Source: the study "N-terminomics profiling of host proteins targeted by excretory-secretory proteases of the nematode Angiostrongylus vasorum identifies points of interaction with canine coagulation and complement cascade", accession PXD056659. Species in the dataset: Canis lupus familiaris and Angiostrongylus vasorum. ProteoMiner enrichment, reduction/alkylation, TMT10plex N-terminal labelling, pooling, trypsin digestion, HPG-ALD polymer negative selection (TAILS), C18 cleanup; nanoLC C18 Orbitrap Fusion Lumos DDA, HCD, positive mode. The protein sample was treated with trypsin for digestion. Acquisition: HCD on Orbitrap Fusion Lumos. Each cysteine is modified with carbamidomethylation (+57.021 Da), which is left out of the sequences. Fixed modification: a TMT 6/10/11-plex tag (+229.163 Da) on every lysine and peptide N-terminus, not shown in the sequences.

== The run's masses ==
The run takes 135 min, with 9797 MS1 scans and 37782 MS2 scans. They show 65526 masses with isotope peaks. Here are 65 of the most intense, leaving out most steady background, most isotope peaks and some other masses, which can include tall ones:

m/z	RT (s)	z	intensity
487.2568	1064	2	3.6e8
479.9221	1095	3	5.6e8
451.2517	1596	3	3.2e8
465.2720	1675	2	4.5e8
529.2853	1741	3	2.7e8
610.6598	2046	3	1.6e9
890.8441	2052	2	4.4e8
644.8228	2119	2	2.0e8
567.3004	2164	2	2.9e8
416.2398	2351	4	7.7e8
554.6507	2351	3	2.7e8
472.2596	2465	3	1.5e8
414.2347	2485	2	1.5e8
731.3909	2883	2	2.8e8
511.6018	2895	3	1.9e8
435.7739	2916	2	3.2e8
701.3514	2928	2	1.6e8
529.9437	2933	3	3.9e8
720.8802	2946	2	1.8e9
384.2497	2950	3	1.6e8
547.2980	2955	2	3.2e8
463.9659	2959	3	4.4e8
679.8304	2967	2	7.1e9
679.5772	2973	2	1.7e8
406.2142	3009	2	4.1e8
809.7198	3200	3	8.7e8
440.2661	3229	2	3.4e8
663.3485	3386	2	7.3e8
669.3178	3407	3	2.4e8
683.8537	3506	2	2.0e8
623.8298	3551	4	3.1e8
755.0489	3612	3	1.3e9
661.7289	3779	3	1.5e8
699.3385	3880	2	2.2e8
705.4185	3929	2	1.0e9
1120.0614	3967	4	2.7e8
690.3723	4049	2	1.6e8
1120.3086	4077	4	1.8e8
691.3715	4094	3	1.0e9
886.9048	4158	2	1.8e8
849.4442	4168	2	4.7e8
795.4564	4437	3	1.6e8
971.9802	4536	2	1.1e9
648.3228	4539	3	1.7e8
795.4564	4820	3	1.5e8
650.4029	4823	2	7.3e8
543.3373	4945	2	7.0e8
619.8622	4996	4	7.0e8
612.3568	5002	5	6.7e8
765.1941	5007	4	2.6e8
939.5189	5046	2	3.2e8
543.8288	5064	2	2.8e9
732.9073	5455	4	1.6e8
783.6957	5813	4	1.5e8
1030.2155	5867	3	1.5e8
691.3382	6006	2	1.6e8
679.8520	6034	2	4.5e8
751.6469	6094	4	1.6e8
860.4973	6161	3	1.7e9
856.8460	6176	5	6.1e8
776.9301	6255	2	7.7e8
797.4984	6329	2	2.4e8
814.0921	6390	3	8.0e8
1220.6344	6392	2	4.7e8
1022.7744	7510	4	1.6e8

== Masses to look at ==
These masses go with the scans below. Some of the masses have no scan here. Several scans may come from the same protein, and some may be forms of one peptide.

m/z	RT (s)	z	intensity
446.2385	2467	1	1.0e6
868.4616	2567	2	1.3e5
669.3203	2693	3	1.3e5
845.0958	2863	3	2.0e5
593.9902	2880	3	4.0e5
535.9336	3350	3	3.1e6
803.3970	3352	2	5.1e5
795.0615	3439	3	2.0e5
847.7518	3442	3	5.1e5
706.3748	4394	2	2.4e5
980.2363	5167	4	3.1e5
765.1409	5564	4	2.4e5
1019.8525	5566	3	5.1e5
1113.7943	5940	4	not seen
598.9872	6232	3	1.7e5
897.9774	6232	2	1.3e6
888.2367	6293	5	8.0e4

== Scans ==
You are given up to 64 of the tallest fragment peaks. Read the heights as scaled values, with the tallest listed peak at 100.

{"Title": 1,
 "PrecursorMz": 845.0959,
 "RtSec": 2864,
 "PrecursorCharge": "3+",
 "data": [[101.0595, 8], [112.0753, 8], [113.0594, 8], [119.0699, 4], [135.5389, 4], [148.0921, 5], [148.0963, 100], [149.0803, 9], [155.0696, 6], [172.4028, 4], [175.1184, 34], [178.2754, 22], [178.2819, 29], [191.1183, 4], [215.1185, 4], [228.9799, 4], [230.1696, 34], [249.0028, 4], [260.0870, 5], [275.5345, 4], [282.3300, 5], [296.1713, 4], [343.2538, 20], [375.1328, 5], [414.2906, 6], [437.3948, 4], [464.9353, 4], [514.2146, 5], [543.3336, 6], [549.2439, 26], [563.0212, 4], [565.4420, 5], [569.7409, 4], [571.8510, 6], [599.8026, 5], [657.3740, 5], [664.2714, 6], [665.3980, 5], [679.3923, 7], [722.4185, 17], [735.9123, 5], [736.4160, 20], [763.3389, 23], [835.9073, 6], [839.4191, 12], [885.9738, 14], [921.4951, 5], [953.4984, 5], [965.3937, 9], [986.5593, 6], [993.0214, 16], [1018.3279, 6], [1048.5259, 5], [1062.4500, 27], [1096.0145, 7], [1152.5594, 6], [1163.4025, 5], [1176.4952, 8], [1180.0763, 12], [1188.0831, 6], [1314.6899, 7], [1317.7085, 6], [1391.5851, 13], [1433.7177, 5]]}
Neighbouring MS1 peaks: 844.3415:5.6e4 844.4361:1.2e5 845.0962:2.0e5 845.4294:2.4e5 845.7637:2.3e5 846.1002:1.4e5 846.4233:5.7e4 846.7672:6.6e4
Top candidate: LAENQKSQNPSDVDCVDR
Probability correct: 99%
Peaks accounted for: y1 175.1184; cleaved tag 230.1696; y9 1062.4500; y4 549.2439; y6 763.3389; b9++ 736.4160; b1 343.2538; b14++ 993.0214; b12++ 885.9738; y12 1391.5851; b17++ 1180.0763; p-NH3+++ 839.4191; y8 965.3937; y10 1176.4952; y17++ 1096.0145; b8++ 679.3923; b2 414.2906; y5 664.2714; b3 543.3336; b6++ 571.8510; PSDVD internal 514.2146; VDC internal 375.1328; b4 657.3740

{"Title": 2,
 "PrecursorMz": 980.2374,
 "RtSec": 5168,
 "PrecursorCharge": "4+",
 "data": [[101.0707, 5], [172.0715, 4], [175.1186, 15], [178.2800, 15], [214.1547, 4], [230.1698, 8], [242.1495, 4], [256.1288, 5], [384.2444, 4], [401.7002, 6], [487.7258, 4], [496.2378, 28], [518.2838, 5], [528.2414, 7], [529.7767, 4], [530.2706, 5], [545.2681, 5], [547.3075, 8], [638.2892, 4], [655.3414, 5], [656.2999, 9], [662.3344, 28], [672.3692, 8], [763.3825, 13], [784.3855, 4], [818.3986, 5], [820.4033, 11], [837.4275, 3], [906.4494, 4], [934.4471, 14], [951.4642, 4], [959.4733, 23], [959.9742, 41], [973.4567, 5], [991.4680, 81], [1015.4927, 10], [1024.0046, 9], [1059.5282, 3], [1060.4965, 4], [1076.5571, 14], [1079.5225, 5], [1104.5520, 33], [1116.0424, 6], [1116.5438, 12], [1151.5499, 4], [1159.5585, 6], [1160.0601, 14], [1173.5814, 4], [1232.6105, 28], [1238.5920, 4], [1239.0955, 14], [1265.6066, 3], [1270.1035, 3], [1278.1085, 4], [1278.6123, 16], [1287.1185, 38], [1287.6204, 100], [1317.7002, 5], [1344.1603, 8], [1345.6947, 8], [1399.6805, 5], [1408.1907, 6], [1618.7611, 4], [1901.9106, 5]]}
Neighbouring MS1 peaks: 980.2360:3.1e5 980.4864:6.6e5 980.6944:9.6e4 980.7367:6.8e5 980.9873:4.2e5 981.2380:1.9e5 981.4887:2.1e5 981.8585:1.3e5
Top candidate: PGYDTGNGIQLPGTSGQQPSVGQQMIFEEHGFRR
Probability correct: 90%
Peaks accounted for: y23++ isotope 1287.6204; b8 991.4680; y16++ isotope 959.9742; y23++ 1287.1185; b9 1104.5520; b4 662.3344; b10 1232.6105; y16++ 959.4733; y23-NH3++ 1278.6123; y1 175.1186; y20++ isotope 1160.0601; a9 1076.5571; b7 934.4471; b5 763.3825; y19++ isotope 1116.5438; b6 820.4033; b3 547.3075; y5 672.3692; cleaved tag 230.1698; b11 1345.6947; PGTSGQ internal 528.2414; y20++ 1159.5585; y19++ 1116.0424; a11 1317.7002; y5-NH3 655.3414; PGT internal 256.1288; y4-NH3 518.2838; b8-H2O 973.4567; Q immonium 101.0707; b2 384.2444; y22++ 1238.5920; y8-NH3 1060.4965; y6-NH3 784.3855; y23-H2O++ 1278.1085; a7 906.4494; IQ internal 242.1495; GN internal 172.0715; y9-NH3 1173.5814; IQ-CO internal 214.1547

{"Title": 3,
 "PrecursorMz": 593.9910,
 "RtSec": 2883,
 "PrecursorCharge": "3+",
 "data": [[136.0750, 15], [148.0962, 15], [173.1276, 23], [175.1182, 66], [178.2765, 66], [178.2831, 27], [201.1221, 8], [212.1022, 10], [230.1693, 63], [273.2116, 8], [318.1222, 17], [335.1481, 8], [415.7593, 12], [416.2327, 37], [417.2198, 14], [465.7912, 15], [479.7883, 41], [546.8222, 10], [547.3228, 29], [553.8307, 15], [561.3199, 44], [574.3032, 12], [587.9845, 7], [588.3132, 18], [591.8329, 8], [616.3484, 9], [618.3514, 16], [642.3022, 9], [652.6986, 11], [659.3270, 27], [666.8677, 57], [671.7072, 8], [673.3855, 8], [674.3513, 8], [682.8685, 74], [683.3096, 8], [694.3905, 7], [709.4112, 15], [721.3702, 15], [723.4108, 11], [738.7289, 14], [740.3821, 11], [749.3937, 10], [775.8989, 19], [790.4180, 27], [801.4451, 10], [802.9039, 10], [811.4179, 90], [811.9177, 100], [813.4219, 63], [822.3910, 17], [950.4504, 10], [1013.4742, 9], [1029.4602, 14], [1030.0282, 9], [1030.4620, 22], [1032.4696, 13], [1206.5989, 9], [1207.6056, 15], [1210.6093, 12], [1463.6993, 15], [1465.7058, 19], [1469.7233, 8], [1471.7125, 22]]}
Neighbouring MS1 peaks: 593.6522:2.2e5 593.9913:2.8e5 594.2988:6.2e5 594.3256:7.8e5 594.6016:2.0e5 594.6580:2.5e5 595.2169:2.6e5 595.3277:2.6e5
Top candidate: ADGKQYPNLCR
Probability correct: 99%
Peaks accounted for: y9++ 682.8685; y1 175.1182; cleaved tag 230.1693; b8++ 666.8677; b6++ 561.3199; b5++ 479.7883; b2 416.2327; y5 659.3270; p-NH3+++ 588.3132; y6 822.3910; y2-NH3 318.1222; Y immonium 136.0750; b4++ 415.7593; y10++ 740.3821; b9++ 723.4108; y7 950.4504; y5-NH3 642.3022; y9-NH3++ 674.3513; y2 335.1481; a1 273.2116; p-H2O+++ 587.9845

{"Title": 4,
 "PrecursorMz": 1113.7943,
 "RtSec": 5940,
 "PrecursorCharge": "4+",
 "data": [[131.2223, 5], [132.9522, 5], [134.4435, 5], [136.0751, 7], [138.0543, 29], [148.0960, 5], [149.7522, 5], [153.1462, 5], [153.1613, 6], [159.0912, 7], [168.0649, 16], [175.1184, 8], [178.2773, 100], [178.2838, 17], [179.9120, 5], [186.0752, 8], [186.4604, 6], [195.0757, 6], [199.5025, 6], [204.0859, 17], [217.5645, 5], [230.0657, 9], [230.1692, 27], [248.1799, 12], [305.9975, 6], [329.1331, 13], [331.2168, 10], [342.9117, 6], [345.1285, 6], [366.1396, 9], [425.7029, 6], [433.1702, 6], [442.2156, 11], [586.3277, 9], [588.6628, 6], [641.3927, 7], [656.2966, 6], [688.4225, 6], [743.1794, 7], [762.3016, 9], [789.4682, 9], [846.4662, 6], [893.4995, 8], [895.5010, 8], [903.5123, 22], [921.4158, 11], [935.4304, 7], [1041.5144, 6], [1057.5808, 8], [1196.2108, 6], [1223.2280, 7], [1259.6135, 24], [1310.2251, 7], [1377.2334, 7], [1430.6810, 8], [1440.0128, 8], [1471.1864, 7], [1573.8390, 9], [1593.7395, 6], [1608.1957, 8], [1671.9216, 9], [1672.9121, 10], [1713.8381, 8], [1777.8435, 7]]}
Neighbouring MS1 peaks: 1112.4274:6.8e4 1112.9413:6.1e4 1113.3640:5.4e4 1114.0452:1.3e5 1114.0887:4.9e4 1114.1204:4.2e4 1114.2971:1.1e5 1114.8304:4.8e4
Top candidate: TPFITNPGYDTGNGIQLPGTSGQQPSVGQQM(+15.99)IFEEHGFR via the M+1 peak
Probability correct: 45%
Alternatives: TPFITNPGYDTGN(+0.98)GIQLPGTSGQQPSVGQQM(+15.99)IFEEHGFR (confidence 10%)
The 1 Da shift has two readings: isotope or deamidation.
Fragments explained for the leading candidate: cleaved tag 230.1692; b6 903.5123; y7 921.4158; b1 331.2168; b5 789.4682; y1 175.1184; y15-CH4SO 1713.8381; y12-CH4SO 1430.6810; b8 1057.5808; y15 1777.8435; y27-NH3++ 1471.1864; Y immonium 136.0751; y13 1593.7395; b4 688.4225

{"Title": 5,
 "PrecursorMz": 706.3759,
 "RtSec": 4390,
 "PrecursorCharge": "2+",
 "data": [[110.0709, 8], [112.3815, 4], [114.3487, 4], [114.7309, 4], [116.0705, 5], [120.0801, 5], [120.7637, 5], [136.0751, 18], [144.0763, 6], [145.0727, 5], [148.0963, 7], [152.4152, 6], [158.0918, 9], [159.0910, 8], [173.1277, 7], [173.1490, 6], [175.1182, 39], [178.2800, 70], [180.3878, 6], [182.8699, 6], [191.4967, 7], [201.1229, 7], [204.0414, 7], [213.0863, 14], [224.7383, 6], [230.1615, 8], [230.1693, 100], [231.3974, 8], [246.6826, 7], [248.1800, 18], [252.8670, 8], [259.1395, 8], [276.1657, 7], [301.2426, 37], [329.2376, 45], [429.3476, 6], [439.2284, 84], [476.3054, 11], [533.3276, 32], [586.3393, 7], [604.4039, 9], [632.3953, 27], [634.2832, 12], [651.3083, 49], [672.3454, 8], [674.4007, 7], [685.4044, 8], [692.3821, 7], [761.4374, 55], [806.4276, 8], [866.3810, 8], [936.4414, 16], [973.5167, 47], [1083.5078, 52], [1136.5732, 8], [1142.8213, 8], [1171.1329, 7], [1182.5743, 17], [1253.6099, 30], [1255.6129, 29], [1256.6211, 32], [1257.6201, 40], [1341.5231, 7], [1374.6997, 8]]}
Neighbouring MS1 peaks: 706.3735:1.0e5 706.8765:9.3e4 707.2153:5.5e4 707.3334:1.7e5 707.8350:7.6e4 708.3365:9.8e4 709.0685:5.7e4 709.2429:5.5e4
Top candidate: VFGVEPDYTR
Probability correct: 99%
Peaks accounted for: cleaved tag 230.1693; y3 439.2284; b5 761.4374; y9 1083.5078; y5 651.3083; b7 973.5167; b1 329.2376; y1 175.1182; a1 301.2426; b3 533.3276; b4 632.3953; Y immonium 136.0751; y8 936.4414; PD internal 213.0863; y5-NH3 634.2832; b2 476.3054; y1-NH3 158.0918; a4 604.4039; b8 1136.5732; y2-NH3 259.1395; y2 276.1657; F immonium 120.0801

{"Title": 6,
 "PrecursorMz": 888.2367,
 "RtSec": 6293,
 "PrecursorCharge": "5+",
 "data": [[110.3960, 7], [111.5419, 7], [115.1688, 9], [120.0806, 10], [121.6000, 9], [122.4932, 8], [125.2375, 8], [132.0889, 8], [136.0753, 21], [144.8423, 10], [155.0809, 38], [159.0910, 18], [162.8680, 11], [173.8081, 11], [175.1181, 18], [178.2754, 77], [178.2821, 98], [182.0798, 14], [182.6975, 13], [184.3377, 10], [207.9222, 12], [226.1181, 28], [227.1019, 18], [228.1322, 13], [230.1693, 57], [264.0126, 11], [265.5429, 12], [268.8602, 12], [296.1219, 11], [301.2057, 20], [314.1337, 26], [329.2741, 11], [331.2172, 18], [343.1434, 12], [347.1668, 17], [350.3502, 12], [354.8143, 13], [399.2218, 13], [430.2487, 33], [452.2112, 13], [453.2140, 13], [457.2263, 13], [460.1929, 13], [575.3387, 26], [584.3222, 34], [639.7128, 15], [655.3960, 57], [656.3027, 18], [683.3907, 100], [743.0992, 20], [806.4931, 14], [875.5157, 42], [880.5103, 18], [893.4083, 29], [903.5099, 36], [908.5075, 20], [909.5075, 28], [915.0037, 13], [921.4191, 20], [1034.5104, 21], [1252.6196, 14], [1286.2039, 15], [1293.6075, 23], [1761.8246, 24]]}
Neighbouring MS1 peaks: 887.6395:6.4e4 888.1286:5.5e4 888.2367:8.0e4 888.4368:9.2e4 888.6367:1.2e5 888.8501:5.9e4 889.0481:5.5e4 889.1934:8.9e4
Top candidate: TPFITNPGYDTGN(+0.98)GIQLPGTSGQQPSVGQQMIFEEHGFR via the M+1 peak
Probability correct: 50%
Peaks accounted for: cleaved tag 230.1693; a6 875.5157; b6 903.5099; b3 575.3387; y15 1761.8246; y10 1293.6075; y8 1034.5104; Y immonium 136.0753; y7 921.4191; b1 331.2172; y1 175.1181; y7-H2O++ 452.2112; F immonium 120.0806

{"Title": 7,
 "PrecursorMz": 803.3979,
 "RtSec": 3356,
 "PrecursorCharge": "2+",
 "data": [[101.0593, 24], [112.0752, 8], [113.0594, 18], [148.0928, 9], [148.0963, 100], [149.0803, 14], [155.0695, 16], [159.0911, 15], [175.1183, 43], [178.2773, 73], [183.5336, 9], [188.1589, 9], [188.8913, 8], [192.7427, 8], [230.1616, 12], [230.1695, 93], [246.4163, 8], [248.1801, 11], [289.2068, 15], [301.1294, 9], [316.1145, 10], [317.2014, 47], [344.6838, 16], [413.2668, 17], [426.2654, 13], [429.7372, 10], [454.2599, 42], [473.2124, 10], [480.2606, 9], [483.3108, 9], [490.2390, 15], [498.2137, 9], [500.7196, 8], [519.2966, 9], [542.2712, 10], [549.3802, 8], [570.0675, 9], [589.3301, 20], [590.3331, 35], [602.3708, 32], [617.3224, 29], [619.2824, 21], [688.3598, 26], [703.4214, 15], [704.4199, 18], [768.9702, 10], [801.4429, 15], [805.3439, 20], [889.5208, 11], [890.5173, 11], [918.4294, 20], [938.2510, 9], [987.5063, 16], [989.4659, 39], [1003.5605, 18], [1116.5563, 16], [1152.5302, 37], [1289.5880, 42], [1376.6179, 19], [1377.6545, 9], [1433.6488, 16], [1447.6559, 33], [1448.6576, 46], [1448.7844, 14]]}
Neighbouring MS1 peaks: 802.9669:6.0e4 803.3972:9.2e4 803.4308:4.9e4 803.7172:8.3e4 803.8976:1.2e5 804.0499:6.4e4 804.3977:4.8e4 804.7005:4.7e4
Top candidate: SHYAIGEEWER
Probability correct: 99%
Peaks accounted for: cleaved tag 230.1695; b1 317.2014; y1 175.1183; y10 1289.5880; b2 454.2599; y8 989.4659; y9 1152.5302; b3 617.3224; b4 688.3598; y4 619.2824; a3 589.3301; y7 918.4294; y6 805.3439; b7 987.5063; b8 1116.5563; y3 490.2390; b5 801.4429; W immonium 159.0911; a1 289.2068; a2 426.2654; y3-NH3 473.2124; b6++ 429.7372; GEE internal 316.1145

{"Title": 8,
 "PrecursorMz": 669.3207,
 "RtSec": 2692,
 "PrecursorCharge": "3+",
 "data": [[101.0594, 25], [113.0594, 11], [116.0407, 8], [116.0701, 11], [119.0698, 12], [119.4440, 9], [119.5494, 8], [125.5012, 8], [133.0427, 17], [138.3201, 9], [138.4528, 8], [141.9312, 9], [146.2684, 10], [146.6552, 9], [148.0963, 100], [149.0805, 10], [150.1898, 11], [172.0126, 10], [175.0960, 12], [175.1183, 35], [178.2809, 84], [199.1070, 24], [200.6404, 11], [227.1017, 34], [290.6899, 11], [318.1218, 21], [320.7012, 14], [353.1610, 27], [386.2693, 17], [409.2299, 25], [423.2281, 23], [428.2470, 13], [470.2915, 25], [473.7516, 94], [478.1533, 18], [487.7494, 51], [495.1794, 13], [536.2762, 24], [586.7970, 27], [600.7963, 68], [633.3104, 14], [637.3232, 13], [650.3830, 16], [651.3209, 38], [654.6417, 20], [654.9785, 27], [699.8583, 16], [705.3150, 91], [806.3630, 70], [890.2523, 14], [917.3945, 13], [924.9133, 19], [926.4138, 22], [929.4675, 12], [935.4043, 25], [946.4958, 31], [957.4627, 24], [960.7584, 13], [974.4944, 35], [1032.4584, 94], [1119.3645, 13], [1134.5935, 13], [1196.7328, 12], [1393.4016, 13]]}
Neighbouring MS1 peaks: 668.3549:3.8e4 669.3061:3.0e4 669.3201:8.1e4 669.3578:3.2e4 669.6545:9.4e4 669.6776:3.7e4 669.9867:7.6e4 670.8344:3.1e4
Top candidate: RTPTCEPETPLCCR
Probability correct: 99%
Peaks accounted for: y8 1032.4584; y5 705.3150; y6 806.3630; b8++ 600.7963; b6++ 487.7494; b9++ 651.3209; b6 974.4944; y1 175.1183; EP internal 227.1017; a6 946.4958; y5++ 353.1610; y7 935.4043; b2-NH3 470.2915; b6-NH3 957.4627; TP internal 199.1070; b7++ 536.2762; b5++ 423.2281; y2-NH3 318.1218; y3-NH3 478.1533; C(cam) immonium 133.0427; b1 386.2693; y3 495.1794; y7-H2O 917.3945

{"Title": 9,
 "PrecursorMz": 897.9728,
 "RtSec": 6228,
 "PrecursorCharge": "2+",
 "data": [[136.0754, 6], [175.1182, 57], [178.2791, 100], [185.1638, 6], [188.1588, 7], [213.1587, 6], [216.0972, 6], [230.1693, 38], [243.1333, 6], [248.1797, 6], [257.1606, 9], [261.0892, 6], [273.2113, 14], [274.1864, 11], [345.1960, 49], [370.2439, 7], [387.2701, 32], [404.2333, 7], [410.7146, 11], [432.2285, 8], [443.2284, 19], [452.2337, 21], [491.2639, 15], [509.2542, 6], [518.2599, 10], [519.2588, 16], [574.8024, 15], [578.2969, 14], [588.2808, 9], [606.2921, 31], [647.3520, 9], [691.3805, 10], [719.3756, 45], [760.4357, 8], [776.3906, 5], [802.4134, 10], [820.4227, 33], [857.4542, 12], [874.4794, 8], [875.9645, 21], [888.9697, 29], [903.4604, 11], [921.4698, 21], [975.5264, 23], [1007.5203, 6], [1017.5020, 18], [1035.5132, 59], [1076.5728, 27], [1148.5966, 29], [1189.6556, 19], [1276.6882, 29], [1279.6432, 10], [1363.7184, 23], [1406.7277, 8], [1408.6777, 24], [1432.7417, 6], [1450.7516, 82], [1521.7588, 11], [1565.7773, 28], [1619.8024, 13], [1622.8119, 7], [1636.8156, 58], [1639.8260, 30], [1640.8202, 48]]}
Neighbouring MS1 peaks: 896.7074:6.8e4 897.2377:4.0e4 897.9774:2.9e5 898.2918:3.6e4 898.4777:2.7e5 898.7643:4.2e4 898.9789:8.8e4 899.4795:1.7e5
Top candidate: DSSSLTTNIMELVR
Probability correct: 99%
Peaks accounted for: y13 1450.7516; b8 1035.5132; y1 175.1182; b1 345.1960; b5 719.3756; cleaved tag 230.1693; b6 820.4227; y3 387.2701; b4 606.2921; p-H2O++ 888.9697; y11 1276.6882; b9 1148.5966; y9 1076.5728; b11 1408.6777; y8 975.5264; y12 1363.7184; b7 921.4698; y10 1189.6556; b8-H2O 1017.5020; b3 519.2588; a3 491.2639; a4 578.2969; y7-NH3 857.4542; b12 1521.7588; y2 274.1864; b7-H2O 903.4604; a5 691.3805; b10 1279.6432; b6-H2O 802.4134; b4-H2O 588.2808; y5 647.3520; y2-NH3 257.1606; y7 874.4794; y6 760.4357; b2 432.2285; a2 404.2333; y3-NH3 370.2439; LV-CO internal 185.1638; y13-H2O 1432.7417; LV internal 213.1587; EL internal 243.1333; ME internal 261.0892; TN internal 216.0972; a8 1007.5203

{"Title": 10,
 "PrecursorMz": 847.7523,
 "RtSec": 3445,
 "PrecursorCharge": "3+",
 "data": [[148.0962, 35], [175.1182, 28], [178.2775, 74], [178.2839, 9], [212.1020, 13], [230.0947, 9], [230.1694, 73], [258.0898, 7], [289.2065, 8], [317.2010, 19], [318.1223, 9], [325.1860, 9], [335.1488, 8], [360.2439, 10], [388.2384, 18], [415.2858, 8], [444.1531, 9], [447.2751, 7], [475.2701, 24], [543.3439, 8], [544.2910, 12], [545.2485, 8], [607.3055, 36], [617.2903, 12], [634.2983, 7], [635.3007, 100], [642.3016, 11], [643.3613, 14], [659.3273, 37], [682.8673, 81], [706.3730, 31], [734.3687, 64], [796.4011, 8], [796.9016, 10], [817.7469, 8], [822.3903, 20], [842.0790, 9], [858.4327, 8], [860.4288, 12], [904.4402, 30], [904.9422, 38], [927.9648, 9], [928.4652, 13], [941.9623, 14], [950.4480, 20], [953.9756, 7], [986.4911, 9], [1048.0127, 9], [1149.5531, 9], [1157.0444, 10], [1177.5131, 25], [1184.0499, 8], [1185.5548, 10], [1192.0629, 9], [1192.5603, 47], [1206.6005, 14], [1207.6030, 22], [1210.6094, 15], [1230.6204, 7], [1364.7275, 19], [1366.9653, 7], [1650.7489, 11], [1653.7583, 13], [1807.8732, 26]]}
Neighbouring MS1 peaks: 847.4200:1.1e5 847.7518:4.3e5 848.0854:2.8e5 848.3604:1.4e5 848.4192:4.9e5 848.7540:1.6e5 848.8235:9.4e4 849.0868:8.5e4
Compared with scan 3, this peptide measures about 761.28 Da heavier. Recurring here: scan 3's y1, y2, y5, y6, y7 and y9++. Shifted by that mass, divided by the ion's charge: that scan's b2 to 1177.5131 (b9 here), b4++ to 796.4011 (b11++ here), b5++ to 860.4288 (b12++ here), b6++ to 941.9623 (b13++ here).
Top candidate: SASCVPCADGKQYPNLCR
Probability correct: 99%
Peaks accounted for: b4 635.3007; y9++ 682.8673; cleaved tag 230.1694; b5 734.3687; y13++ isotope 904.9422; y5 659.3273; a4 607.3055; a5 706.3730; y13++ 904.4402; y1 175.1182; y13 1807.8732; b9 1177.5131; b3 475.2701; y6 822.3903; y7 950.4480; y9 1364.7275; b1 317.2010; b2 388.2384; b13++ 941.9623; PN internal 212.1020; b12++ 860.4288; b4-H2O 617.2903; y5-NH3 642.3016; a2 360.2439; b11++ isotope 796.9016; PC-CO internal 230.0947; p-NH3+++ 842.0790; PNL internal 325.1860; y2-NH3 318.1223; PCAD internal 444.1531; a1 289.2065; b11++ 796.4011; GKQ internal 543.3439; y2 335.1488; GK internal 415.2858; PCADGK internal 858.4327; y4-NH3 545.2485; y14++ 953.9756; PC internal 258.0898; a3 447.2751

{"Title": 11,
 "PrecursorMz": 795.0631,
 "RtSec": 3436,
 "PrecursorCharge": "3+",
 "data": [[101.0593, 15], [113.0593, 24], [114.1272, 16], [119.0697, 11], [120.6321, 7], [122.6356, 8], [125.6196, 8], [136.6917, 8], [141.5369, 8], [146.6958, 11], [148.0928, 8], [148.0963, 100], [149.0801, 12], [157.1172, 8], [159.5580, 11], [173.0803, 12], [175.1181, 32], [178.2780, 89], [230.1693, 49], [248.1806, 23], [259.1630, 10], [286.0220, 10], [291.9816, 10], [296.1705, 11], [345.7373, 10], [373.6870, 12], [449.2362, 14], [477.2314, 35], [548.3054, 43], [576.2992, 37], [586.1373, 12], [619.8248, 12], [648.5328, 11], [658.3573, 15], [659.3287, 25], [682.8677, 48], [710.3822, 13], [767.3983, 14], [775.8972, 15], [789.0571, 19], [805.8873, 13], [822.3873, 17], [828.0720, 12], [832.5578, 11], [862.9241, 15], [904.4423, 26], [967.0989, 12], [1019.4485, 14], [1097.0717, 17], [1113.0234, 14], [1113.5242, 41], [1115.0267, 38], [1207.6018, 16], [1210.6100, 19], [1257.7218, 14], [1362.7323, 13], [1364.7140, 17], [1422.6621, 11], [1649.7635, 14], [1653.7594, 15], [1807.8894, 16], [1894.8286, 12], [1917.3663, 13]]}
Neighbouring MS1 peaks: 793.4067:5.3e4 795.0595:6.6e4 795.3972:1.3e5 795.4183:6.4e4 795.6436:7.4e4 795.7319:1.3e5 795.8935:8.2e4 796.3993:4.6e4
Against scan 10, this peptide measures about 158.07 Da lighter. The peaks in common include that scan's y1, y5, y6, y9, y9++, y13 and y13++. Moved by the same mass, divided by the ion's charge: scan 10's b4 to 477.2314 (b2 here), b5 to 576.2992 (b3 here), b9 to 1019.4485 (b7 here), b13++ to 862.9241 (b11++ here).
Top candidate: SCVPCADGKQYPNLCR
Probability correct: 85%
Peaks accounted for: cleaved tag 230.1693; y9++ 682.8677; a3 548.3054; b3 576.2992; b2 477.2314; y1 175.1181; y13++ 904.4423; y5 659.3287; p-H2O+++ 789.0571; y9 1364.7140; y6 822.3873; y13 1807.8894; b11++ 862.9241; y11++ 775.8972; a2 449.2362; b7 1019.4485

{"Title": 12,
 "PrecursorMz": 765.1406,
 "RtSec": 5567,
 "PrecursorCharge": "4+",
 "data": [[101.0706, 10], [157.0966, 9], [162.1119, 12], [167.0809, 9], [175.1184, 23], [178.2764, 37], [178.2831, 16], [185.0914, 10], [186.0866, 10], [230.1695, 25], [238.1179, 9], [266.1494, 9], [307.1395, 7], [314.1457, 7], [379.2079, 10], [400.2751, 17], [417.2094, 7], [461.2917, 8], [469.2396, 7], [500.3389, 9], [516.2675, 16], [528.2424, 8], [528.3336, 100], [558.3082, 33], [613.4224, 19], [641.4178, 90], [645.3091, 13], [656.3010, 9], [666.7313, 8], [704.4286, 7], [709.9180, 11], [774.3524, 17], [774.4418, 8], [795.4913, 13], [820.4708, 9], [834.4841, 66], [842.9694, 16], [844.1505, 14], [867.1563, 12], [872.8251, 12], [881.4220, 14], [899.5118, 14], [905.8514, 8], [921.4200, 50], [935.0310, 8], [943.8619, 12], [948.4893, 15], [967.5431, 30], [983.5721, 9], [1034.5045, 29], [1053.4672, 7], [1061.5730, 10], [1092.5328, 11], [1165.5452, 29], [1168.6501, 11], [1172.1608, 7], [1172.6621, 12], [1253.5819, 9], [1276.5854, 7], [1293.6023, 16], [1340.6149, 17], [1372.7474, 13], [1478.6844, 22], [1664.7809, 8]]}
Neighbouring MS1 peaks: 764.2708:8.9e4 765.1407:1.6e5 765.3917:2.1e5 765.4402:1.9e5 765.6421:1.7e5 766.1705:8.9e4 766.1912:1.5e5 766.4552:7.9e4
Top candidate: GIQLPGTSGQQPSVGQQMIFEEHGFR
Probability correct: 99%
Peaks accounted for: b3 528.3336; b4 641.4178; y7 921.4200; y9 1165.5452; y8 1034.5045; cleaved tag 230.1695; y1 175.1184; y12 1478.6844; a4 613.4224; b2 400.2751; y6 774.3524; y10 1293.6023; y4 516.2675; y15++ 881.4220; y5 645.3091; b6 795.4913; b10 1168.6501; PS internal 185.0914; y3 379.2079; GQ internal 186.0866; Q immonium 101.0706; VG internal 157.0966; b8 983.5721; a3 500.3389; PS-H2O internal 167.0809; PGTSGQ internal 528.2424; y14 1664.7809; GQQ internal 314.1457; PSVGQ internal 469.2396; y10-NH3 1276.5854

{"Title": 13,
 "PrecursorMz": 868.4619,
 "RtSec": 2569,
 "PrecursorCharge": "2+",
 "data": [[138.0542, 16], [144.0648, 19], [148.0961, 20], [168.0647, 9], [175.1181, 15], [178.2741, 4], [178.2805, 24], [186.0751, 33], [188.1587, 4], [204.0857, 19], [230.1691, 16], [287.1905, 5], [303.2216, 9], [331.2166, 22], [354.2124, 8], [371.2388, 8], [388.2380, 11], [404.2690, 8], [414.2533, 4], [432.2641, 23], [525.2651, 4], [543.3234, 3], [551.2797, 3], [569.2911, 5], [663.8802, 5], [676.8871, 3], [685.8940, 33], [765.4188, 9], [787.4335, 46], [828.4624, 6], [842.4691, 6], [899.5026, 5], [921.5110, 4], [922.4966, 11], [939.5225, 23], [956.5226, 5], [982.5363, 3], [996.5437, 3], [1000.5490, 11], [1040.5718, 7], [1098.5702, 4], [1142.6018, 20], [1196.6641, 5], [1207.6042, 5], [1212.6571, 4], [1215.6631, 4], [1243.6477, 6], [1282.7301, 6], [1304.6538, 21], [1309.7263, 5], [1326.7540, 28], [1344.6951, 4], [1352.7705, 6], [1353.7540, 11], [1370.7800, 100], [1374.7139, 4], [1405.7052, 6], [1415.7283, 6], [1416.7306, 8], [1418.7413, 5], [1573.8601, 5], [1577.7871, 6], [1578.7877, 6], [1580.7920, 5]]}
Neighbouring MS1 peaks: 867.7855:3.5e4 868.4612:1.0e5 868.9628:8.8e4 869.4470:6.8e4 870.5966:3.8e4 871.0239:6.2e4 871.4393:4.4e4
Top candidate: TTPPTTATPVR + O-linked sugar of composition HexNAc1Hex1 (+365.132 Da) (site open)
Probability correct: 90%
Peaks accounted for: Y0 1370.7800; Y1++ 787.4335; oxonium HexNAc-H2O 186.0751; Y0++ 685.8940; b2 432.2641; y9 939.5225; b1 331.2166; oxonium HexNAc 204.0857; oxonium HexNAc fragment 144.0648; oxonium HexNAc fragment 138.0542; cleaved tag 230.1691; y1 175.1181; y9-NH3 922.4966; b8 1000.5490; oxonium HexNAc-2H2O 168.0647; a1 303.2216; y3-NH3 354.2124; a2 404.2690; y3 371.2388; y10 1040.5718; y8 842.4691; b6 828.4624; PPTTAT internal 569.2911; b10 1196.6641; b7 899.5026; Y1 1573.8601; b2-H2O 414.2533; y9-H2O 921.5110; b8-H2O 982.5363; y5 543.3234

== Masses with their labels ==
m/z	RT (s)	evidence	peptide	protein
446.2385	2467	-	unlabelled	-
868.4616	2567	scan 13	TTPPTTATPVR with O-linked sugar of composition HexNAc1Hex1 (+365.132 Da) (unlocalised)	FN1 (or a close relative)
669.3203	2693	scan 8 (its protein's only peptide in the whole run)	RTPTCEPETPLCCR	INHBE (rests on one peptide)
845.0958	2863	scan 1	LAENQKSQNPSDVDCVDR	LTF
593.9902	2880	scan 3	ADGKQYPNLCR	LTF
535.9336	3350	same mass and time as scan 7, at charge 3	SHYAIGEEWER	FN1 (or a close relative)
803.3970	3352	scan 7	SHYAIGEEWER	FN1 (or a close relative)
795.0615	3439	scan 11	SCVPCADGKQYPNLCR	LTF
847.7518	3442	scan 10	SASCVPCADGKQYPNLCR	LTF
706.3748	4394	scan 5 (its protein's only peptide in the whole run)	VFGVEPDYTR	M20_dimer domain-containing protein (A0A0K0D6D0) (rests on one peptide)
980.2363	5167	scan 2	PGYDTGNGIQLPGTSGQQPSVGQQMIFEEHGFRR	FN1 (or a close relative)
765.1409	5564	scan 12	GIQLPGTSGQQPSVGQQMIFEEHGFR	FN1 (or a close relative)
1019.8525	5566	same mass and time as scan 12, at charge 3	GIQLPGTSGQQPSVGQQMIFEEHGFR	FN1 (or a close relative)
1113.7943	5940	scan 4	TPFITNPGYDTGNGIQLPGTSGQQPSVGQQM(+15.99)IFEEHGFR via the M+1 peak (only a guess)	FN1 (or a close relative), if the peptide is right
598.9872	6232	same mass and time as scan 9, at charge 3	DSSSLTTNIMELVR	FGA
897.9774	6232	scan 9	DSSSLTTNIMELVR	FGA
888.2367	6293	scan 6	TPFITNPGYDTGN(+0.98)GIQLPGTSGQQPSVGQQMIFEEHGFR via the M+1 peak (only a guess)	FN1 (or a close relative), if the peptide is right

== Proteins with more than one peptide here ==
- Scans 1, 3, 10 and 11: 4 peptides of Lactotransferrin (LTF, A0A8C0T396, Canis lupus). These scans cover residues 176-193 and 433-450 of its 711 residues.
- Scans 2, 7, 12 and 13: 4 peptides of Isoform 1 of Fibronectin (FN1, Q28275-1, Canis lupus). These scans cover residues 1975-2019 and 2162-2172 of its 2334 residues. Each could also come from a close relative. Scans 4 and 6 may belong here too.